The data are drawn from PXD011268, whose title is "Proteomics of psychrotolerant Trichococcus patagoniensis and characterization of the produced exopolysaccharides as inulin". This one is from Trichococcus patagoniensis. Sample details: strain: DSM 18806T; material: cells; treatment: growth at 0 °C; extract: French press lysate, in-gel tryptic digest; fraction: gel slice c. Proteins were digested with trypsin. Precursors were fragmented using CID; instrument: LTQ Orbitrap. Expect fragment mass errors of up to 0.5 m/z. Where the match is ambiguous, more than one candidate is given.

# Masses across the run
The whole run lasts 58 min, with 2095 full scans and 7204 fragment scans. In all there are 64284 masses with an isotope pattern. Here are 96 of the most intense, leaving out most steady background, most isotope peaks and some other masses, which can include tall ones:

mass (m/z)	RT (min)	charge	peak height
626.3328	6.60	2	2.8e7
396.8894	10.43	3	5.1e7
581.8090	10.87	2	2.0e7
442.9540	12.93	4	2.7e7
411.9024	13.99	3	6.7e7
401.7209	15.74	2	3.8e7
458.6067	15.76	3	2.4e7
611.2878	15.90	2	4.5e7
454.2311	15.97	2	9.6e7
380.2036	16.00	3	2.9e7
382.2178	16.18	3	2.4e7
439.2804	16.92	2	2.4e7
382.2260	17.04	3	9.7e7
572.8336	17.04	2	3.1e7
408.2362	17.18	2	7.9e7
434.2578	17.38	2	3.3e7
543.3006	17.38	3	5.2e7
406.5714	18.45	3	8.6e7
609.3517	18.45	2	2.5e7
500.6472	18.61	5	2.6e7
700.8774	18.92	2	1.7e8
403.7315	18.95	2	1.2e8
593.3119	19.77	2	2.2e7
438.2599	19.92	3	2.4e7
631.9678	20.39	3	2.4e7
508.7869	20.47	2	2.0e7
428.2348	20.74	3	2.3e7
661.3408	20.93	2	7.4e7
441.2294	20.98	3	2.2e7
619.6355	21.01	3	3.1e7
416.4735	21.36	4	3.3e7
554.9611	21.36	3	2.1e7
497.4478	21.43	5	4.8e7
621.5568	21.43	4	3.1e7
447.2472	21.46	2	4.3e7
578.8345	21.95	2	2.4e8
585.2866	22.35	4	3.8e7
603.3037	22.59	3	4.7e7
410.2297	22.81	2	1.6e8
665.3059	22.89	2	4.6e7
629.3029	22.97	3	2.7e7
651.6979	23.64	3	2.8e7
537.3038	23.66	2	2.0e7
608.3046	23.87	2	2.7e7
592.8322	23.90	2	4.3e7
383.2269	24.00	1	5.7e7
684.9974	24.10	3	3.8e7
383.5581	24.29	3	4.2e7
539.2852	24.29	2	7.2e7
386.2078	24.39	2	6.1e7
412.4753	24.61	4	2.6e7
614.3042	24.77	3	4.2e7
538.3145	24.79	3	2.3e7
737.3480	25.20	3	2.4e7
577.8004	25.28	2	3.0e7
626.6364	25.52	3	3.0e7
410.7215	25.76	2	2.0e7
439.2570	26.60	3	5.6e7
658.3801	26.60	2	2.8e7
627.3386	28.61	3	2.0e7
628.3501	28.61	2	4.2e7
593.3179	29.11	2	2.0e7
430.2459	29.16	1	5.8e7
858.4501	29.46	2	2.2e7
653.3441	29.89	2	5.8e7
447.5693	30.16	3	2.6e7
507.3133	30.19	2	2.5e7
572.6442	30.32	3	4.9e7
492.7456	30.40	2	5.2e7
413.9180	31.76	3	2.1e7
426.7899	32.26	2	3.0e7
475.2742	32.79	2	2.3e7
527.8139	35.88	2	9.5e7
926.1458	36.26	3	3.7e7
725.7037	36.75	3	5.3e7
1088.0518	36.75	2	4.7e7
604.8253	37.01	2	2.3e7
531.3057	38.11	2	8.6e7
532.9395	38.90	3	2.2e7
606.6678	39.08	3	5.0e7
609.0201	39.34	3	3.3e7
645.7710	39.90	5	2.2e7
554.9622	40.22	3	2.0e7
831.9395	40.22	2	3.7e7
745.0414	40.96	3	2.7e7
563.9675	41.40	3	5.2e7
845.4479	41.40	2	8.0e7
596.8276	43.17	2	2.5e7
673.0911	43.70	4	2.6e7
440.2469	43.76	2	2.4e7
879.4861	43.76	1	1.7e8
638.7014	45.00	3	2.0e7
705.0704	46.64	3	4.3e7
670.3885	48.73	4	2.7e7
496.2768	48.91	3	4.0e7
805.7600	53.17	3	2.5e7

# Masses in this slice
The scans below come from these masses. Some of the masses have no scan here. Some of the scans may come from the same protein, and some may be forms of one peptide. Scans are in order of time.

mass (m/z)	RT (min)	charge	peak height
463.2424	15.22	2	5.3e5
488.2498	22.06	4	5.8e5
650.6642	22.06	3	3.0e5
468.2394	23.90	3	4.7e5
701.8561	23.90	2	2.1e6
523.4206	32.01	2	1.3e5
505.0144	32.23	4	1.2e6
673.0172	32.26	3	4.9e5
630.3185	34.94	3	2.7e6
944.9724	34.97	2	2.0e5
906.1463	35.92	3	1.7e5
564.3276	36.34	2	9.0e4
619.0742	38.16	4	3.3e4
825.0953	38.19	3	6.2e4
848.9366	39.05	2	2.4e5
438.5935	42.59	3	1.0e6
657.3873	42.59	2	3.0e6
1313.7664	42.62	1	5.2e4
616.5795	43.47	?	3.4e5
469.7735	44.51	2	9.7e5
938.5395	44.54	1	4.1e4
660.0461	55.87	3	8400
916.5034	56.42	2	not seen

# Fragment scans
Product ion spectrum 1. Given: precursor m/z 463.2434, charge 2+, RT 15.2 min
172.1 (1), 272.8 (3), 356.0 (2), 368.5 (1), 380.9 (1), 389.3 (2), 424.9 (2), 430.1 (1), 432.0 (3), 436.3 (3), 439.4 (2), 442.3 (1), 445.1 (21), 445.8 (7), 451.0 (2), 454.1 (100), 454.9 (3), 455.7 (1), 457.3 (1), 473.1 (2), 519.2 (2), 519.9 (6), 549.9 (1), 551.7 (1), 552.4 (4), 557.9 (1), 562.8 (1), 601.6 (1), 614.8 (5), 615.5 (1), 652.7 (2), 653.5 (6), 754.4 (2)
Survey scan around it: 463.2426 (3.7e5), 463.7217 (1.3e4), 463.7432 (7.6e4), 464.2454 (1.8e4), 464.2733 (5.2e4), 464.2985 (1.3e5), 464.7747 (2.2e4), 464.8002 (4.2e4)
Peaks accounted for:
552.4  y4
653.5  y5 +T
754.4  y6 +T
454.1  precursor-18^2+
Interpretation: NGTTYTIR - 0.98
From: Zinc metalloprotease (C8U37_1099, A0A2T5IK96)

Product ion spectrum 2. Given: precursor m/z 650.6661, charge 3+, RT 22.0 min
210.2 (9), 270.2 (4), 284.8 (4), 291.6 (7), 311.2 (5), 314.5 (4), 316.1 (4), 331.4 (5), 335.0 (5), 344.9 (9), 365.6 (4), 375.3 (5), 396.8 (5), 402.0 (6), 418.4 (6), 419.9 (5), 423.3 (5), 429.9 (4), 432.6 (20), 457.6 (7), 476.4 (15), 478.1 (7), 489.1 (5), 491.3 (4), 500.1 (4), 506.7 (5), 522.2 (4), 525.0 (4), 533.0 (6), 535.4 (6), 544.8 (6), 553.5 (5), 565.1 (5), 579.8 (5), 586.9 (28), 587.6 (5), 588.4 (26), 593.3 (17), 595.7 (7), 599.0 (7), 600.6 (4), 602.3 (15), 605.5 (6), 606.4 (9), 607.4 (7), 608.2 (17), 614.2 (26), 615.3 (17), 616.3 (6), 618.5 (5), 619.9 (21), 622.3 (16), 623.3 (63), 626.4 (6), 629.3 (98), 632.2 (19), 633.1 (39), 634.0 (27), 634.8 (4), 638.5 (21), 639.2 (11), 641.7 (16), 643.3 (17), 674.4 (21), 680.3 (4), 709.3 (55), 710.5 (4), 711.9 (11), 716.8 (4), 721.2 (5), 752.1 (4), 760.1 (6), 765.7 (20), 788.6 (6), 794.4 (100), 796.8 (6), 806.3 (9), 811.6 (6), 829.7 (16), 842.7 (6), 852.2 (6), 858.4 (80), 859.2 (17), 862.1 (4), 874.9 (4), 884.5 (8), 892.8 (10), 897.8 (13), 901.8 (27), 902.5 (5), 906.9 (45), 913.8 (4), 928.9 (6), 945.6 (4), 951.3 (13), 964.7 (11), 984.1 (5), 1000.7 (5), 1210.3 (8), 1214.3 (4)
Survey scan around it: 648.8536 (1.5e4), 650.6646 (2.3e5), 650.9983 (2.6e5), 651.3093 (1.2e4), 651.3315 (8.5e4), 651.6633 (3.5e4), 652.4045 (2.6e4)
Peaks accounted for:
476.4  y8^2+
544.8  y9^2+ +H
588.4  y10^2+ +S
709.3  y12^2+ +IE
765.7  y13^2+ +L
794.4  y14^2+ +G
858.4  y16^2+ +GA
608.2  b12-18^2+
602.3  y5 or b17^3+
Interpretation: M[+15.9949]SGAGLIESHPHDIQITK - 0.99
From: Inosine-5'-monophosphate dehydrogenase (guaB, A0A2T5IIF9)

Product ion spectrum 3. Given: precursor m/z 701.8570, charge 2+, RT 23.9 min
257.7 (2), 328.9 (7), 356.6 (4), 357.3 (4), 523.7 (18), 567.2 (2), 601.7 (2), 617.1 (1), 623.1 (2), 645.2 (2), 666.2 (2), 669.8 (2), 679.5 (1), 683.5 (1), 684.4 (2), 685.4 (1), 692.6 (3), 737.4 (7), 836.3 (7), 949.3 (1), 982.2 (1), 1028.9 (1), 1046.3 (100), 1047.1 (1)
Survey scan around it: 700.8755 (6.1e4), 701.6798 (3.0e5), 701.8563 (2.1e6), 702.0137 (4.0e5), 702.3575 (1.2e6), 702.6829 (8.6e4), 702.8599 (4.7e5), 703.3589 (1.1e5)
Peaks accounted for:
623.1  y5
737.4  y6 +N
836.3  y7 +V
1046.3  y9 +PI
523.7  y9^2+
645.2  y12^2+ +SGV
357.3  b4
567.2  b6 +PI
666.2  b7 +V
692.6  precursor-18^2+
1047.1  y9 iso1
Interpretation: ISGVPIVNDM[+15.9949]GER - 0.99
From: Inosine-5'-monophosphate dehydrogenase (guaB, A0A2T5IIF9)

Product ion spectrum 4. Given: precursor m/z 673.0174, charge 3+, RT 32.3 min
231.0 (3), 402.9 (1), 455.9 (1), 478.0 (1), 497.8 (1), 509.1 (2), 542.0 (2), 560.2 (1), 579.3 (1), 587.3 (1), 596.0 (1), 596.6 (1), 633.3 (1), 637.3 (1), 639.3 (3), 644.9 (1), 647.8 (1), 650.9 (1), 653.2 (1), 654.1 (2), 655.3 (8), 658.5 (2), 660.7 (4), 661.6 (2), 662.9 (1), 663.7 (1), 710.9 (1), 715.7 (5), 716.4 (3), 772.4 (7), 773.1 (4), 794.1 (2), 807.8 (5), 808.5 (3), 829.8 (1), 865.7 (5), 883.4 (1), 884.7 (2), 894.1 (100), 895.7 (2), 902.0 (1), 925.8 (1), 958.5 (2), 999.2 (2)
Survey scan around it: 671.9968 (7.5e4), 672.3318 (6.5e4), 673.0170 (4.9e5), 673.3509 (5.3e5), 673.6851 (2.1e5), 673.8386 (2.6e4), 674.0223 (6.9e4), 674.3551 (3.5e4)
Peaks accounted for:
658.5  y12^2+
716.4  y13^2+ +D
772.4  y14^2+ +I
807.8  y15^2+ +A
865.7  y16^2+ +D
894.1  y17^2+ +G
958.5  y18^2+ +E
231.0  b2 +TE
Interpretation: TEGDAIDLSHALAYTSPKK - 0.99
From: L-lactate dehydrogenase (ldh, A0A2T5IPC0)

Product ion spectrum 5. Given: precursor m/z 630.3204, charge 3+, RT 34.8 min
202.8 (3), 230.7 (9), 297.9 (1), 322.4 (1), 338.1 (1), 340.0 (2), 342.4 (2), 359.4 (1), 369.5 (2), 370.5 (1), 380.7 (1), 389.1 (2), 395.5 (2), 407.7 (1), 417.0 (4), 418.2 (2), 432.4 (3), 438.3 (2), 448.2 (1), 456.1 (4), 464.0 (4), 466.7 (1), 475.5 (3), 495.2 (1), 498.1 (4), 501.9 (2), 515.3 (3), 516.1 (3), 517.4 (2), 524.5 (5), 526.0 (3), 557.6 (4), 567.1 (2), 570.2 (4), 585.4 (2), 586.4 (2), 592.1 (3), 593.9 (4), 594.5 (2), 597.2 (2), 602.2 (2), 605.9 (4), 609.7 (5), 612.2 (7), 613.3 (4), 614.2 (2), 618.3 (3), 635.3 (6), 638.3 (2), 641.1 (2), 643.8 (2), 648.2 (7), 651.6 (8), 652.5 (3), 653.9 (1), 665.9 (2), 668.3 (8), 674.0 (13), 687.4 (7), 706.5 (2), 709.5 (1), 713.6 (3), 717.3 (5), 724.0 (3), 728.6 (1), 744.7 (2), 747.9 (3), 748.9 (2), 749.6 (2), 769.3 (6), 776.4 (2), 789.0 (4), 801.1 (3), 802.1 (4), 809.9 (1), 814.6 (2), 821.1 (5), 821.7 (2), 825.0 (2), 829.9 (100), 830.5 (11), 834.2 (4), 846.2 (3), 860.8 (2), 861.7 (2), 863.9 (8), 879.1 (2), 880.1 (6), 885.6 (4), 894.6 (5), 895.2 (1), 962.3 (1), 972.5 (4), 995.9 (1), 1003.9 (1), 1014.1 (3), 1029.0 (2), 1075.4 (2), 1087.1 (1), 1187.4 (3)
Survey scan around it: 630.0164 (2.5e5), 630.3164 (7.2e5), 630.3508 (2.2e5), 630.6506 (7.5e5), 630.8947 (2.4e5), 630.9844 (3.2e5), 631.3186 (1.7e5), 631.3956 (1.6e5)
Relative to scan 4, this peptide measures about 128.09 Da lighter. Shifted by that mass, divided by the ion's charge: that scan's y12^2+ to 594.5 (y11^2+ here), y17^2+ to 829.9 (y16^2+ here), y18^2+ to 894.6 (y17^2+ here).
Peaks accounted for:
432.4  y4
594.5  y11^2+
829.9  y16^2+
894.6  y17^2+ +E
456.1  b5-18
Interpretation: TEGDAIDLSHALAYTSPK - 0.90
From: L-lactate dehydrogenase (ldh, A0A2T5IPC0)

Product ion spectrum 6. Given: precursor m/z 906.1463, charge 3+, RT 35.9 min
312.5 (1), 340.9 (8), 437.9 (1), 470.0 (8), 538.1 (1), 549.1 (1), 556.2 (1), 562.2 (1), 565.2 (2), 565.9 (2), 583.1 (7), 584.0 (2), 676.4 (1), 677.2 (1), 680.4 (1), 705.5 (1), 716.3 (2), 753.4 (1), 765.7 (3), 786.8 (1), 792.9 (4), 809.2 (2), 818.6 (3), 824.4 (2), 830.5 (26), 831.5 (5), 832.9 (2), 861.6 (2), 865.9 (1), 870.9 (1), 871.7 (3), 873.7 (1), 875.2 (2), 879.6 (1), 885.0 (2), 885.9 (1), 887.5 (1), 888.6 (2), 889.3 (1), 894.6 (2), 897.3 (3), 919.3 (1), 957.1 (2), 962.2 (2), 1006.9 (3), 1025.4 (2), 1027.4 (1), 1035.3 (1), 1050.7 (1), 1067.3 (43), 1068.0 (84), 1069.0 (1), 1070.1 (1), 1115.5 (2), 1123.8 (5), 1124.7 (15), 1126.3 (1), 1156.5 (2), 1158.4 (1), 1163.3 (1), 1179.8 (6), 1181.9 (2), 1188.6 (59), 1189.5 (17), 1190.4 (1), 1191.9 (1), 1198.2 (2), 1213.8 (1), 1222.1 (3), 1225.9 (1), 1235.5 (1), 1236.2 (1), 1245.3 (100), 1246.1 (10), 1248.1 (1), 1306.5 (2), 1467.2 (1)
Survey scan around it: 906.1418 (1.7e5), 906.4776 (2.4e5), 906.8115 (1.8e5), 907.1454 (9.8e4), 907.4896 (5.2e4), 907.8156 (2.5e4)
Peaks accounted for:
1068.0  y19^2+
1123.8  y20^2+ +I
1188.6  y21^2+ +E
1245.3  y22^2+ +I
830.5  y22^3+
340.9  b3 +NII
470.0  b4 +E
583.1  b5 +I
565.2  b5-18
1306.5  b12-17
584.0  b5 iso1
Interpretation: NIIEIPLSDAEQEKM[+15.9949]DLSANTLKK - 0.90
From: L-lactate dehydrogenase (ldh, A0A2T5IPC0)

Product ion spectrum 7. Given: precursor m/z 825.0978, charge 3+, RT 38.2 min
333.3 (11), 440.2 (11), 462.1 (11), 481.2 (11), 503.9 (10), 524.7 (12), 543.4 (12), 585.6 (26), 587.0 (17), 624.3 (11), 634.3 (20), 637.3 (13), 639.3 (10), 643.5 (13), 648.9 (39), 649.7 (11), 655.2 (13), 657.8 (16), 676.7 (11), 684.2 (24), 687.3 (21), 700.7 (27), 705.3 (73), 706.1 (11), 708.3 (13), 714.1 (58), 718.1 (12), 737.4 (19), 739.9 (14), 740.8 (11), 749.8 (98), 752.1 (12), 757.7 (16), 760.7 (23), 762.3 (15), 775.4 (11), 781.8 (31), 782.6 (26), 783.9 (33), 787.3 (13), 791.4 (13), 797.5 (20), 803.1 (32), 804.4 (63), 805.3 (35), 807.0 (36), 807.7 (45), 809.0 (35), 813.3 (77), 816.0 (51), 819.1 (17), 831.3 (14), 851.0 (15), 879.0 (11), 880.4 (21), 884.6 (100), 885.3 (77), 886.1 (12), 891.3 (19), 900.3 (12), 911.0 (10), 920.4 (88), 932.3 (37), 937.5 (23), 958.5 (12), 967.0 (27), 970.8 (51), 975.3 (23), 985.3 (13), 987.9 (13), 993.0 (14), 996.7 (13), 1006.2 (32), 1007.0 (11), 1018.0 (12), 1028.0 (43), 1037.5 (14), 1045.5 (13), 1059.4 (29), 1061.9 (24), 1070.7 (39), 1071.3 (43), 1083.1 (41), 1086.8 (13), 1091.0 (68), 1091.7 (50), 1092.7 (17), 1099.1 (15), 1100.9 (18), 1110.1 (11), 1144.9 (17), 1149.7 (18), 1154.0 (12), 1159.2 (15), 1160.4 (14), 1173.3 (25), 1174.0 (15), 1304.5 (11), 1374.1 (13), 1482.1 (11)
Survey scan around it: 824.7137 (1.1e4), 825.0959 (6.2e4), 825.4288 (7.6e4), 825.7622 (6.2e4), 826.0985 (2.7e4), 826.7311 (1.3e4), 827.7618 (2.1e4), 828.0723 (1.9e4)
Peaks accounted for:
333.3  y3 +GTR
462.1  y4 +E
634.3  y6 +TA
705.3  y7 +A
804.4  y8 +V
975.3  y10 +GN
657.8  b11^2+
749.8  b13^2+ +IA
885.3  b16^2+ +GNV
920.4  b17^2+ +A
970.8  b18^2+ +T
1071.3  b20^2+ +AE
639.3  b5-17
687.3  y14^2+ or y7-18
787.3  y16^2+ or y8-17
805.3  y8 iso1
Interpretation: EIREQFPEATLIAGNVATAEGTR - 0.99
From: Inosine-5'-monophosphate dehydrogenase (guaB, A0A2T5IIF9)

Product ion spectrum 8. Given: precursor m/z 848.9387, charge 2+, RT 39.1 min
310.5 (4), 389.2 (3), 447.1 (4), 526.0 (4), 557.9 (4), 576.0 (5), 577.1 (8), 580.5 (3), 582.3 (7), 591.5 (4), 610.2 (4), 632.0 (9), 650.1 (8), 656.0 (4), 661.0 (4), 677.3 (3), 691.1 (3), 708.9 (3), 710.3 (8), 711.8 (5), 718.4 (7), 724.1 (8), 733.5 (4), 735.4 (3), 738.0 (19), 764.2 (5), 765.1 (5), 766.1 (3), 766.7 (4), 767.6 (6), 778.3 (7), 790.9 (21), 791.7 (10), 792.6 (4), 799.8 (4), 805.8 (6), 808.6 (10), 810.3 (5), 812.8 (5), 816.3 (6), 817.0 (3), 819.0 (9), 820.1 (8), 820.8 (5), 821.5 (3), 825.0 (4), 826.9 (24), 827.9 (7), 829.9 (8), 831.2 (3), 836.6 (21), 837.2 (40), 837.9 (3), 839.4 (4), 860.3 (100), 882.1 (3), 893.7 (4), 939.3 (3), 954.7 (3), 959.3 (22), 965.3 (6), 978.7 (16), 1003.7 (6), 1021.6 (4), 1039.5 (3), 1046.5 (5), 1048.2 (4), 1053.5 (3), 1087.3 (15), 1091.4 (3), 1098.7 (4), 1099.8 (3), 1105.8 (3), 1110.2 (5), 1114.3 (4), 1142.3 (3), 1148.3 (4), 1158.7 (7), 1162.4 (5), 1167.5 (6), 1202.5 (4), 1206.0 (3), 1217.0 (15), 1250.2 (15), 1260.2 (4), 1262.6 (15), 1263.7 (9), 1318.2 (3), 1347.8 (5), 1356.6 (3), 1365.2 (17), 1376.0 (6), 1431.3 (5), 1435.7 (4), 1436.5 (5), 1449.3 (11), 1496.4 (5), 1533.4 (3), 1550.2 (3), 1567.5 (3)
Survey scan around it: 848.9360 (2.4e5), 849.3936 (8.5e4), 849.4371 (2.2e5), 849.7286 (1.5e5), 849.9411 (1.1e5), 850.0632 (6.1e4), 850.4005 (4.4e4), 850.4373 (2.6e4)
Peaks accounted for:
650.1  y6
860.3  y8 +PI
959.3  y9 +V
1087.3  y10 +Q
1250.2  y11 +Y
1365.2  y12 +D
1436.5  y13 +A
447.1  b4
738.0  b6 +YQ
837.2  b7 +V
1449.3  b13
576.0  y5-17
632.0  y6-18
819.0  b7-18
1431.3  b13-18
1533.4  b14-17
Interpretation: FIADYQVPIGDVMTK - 0.99
From: Inosine-5'-monophosphate dehydrogenase (guaB, A0A2T5IIF9)

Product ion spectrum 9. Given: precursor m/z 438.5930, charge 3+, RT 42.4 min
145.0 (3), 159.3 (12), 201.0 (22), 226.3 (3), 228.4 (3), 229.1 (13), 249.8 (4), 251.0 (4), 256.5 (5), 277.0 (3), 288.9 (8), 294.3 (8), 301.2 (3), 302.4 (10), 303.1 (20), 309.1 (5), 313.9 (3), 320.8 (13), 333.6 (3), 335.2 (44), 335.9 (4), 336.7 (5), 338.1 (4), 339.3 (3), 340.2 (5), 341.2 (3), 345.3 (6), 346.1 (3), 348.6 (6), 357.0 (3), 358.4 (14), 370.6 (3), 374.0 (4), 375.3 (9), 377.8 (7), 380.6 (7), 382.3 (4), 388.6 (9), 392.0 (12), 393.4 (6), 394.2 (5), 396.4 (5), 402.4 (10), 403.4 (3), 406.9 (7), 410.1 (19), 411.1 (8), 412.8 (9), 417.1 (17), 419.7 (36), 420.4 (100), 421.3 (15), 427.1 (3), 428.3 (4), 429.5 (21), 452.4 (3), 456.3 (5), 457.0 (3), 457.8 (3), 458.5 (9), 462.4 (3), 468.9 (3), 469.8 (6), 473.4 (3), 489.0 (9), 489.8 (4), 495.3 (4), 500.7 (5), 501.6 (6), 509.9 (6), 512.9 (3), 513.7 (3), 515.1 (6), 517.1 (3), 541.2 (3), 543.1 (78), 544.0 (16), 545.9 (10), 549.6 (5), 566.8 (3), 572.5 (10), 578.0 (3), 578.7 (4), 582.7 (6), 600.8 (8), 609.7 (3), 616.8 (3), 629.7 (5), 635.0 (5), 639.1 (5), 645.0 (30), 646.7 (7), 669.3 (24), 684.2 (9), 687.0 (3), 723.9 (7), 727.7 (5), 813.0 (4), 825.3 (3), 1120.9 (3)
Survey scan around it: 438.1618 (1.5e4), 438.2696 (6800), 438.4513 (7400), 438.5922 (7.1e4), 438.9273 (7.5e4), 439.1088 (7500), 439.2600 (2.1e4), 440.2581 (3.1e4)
Peaks accounted for:
288.9  y2 +NR
572.5  y5 +AVI
669.3  y6 +P
335.2  y6^2+
825.3  y8 +GV
469.8  y9^2+ +I
543.1  y10^2+ +F
229.1  b2 +DI
489.0  b4 +FI
645.0  b6 +GV
201.0  a2
489.8  b4 iso1
Interpretation: DIFIGVPAVINR - 0.99
From: L-lactate dehydrogenase (ldh, A0A2T5IPC0)

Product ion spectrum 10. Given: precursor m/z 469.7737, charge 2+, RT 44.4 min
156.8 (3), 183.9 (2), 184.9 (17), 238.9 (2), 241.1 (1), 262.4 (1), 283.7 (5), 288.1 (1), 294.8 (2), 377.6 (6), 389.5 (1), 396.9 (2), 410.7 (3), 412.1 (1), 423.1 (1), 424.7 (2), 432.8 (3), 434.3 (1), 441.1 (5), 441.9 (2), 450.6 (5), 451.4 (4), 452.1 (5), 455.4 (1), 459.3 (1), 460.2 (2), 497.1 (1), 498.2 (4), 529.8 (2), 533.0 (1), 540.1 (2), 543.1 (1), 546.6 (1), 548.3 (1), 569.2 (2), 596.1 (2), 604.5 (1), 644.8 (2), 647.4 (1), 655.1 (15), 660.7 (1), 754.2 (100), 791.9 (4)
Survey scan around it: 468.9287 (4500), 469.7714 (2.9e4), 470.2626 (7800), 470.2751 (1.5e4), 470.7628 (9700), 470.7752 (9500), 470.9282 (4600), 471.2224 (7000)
Peaks accounted for:
441.1  y3 +FFK
655.1  y5 +DV
754.2  y6 +V
377.6  y6^2+
184.9  b2 +AL
498.2  b5 +VDV
441.9  y3 iso1
Interpretation: ALVDVFFK - 0.99
From: L-lactate dehydrogenase (ldh, A0A2T5IPC0)

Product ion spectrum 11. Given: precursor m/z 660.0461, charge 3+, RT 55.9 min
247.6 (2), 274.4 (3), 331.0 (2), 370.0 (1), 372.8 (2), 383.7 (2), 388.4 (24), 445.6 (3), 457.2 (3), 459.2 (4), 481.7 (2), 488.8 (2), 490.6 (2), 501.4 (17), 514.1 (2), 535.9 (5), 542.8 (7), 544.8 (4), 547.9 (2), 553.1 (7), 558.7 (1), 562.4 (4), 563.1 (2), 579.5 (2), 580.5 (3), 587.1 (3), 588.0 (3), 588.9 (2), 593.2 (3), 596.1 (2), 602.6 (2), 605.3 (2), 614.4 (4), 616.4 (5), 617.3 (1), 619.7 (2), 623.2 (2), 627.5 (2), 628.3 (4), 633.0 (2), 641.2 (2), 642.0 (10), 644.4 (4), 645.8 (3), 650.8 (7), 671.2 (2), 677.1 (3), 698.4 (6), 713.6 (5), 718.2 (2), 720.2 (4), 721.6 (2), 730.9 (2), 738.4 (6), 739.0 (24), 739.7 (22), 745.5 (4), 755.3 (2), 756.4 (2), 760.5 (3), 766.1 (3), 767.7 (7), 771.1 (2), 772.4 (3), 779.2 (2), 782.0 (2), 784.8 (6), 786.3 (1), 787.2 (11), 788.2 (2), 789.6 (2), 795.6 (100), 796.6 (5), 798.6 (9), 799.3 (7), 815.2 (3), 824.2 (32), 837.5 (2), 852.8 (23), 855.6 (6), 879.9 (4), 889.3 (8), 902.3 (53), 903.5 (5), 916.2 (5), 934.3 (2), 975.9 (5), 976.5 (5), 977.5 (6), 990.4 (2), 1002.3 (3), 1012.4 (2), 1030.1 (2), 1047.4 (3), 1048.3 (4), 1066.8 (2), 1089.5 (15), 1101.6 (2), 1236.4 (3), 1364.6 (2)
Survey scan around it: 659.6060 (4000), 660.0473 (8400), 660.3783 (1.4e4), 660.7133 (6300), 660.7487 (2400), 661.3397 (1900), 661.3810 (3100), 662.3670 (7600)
Peaks accounted for:
388.4  y4
501.4  y5 +L
614.4  y6 +L
976.5  b10
488.8  b10^2+
1089.5  b11 +I
739.7  b14^2+ +FQL
795.6  b15^2+ +L
824.2  b16^2+ +G
852.8  b17^2+ +G
902.3  b18^2+ +V
787.2  b15-18^2+
Interpretation: VAYKGAASDIIFQLLGGVR - 0.99
From: Inosine-5'-monophosphate dehydrogenase (guaB, A0A2T5IIF9)

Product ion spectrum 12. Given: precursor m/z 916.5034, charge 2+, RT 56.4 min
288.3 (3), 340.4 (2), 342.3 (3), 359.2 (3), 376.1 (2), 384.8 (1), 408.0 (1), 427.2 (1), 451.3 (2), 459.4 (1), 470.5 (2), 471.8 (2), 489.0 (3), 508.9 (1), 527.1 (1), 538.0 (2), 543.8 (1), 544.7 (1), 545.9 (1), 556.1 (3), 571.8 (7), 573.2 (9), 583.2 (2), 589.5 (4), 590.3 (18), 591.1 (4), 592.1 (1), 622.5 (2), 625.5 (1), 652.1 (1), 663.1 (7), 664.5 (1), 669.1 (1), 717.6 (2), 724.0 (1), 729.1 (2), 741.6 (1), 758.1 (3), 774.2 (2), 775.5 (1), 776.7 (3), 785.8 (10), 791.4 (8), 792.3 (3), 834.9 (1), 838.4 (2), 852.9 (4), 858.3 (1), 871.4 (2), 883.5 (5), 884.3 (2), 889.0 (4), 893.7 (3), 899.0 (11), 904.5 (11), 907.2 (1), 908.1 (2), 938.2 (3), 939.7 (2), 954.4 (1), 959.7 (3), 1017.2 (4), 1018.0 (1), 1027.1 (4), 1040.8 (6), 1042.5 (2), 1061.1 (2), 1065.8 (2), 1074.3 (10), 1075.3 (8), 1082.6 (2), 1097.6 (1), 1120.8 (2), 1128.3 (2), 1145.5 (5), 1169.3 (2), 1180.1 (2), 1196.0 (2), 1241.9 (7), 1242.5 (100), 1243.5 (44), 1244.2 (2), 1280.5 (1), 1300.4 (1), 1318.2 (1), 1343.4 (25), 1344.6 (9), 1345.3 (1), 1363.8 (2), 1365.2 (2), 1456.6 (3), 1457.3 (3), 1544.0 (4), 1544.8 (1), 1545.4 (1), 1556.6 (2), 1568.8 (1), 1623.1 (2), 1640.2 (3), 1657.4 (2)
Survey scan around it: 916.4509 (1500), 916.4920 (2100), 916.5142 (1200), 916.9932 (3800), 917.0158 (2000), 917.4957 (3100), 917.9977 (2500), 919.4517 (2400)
Peaks accounted for:
288.3  y2 +LR
663.1  y5 +M[+15.9949]LD
791.4  y6 +Q
904.5  y7 +I
1074.3  y9 +GI
1145.5  y10 +A
1242.5  y11 +P
1343.4  y12 +T
1456.6  y13 +L
785.8  y14^2+ +N
489.0  b4
590.3  b5 +T
758.1  b7 +PA
774.2  y6-17
573.2  b5-17
591.1  b5 iso1
792.3  y6 iso1
1243.5  y11 iso1
1344.6  y12 iso1
Interpretation: NFNLTPAGIIQM[+15.9949]LDLR - 0.99
From: S-adenosylmethionine synthase (metK, A0A2T5IKM0)

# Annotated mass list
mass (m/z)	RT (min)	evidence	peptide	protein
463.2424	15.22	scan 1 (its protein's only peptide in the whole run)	NGTTYTIR	Zinc metalloprotease (A0A2T5IK96) (rests on one peptide)
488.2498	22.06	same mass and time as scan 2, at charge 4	M[+15.9949]SGAGLIESHPHDIQITK	guaB
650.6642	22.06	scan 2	M[+15.9949]SGAGLIESHPHDIQITK	guaB
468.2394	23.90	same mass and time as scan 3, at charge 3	ISGVPIVNDM[+15.9949]GER	guaB
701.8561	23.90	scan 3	ISGVPIVNDM[+15.9949]GER	guaB
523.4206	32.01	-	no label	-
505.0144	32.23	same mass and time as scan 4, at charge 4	TEGDAIDLSHALAYTSPKK	ldh
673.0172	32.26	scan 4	TEGDAIDLSHALAYTSPKK	ldh
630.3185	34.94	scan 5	TEGDAIDLSHALAYTSPK	ldh
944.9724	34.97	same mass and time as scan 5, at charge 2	TEGDAIDLSHALAYTSPK	ldh
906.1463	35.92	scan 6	NIIEIPLSDAEQEKM[+15.9949]DLSANTLKK	ldh
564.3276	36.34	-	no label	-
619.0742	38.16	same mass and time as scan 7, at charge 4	EIREQFPEATLIAGNVATAEGTR	guaB
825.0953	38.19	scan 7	EIREQFPEATLIAGNVATAEGTR	guaB
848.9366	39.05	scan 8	FIADYQVPIGDVMTK	guaB
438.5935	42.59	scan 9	DIFIGVPAVINR	ldh
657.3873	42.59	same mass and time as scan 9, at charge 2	DIFIGVPAVINR	ldh
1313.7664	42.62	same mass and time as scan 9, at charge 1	DIFIGVPAVINR	ldh
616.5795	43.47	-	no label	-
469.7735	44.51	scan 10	ALVDVFFK	ldh
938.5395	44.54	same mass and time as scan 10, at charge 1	ALVDVFFK	ldh
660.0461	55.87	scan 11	VAYKGAASDIIFQLLGGVR	guaB
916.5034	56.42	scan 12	NFNLTPAGIIQM[+15.9949]LDLR	metK

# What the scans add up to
- Scans 2, 3, 7, 8 and 11: 5 peptides of Inosine-5'-monophosphate dehydrogenase (guaB, A0A2T5IIF9). These scans cover residues 122-134, 147-161, 268-290, 427-445 and 468-485 of its 494 residues.
- Scans 4, 5, 6, 9 and 10: 5 peptides of L-lactate dehydrogenase (ldh, A0A2T5IPC0). These scans cover residues 47-65, 213-220, 272-283 and 288-311 of its 325 residues.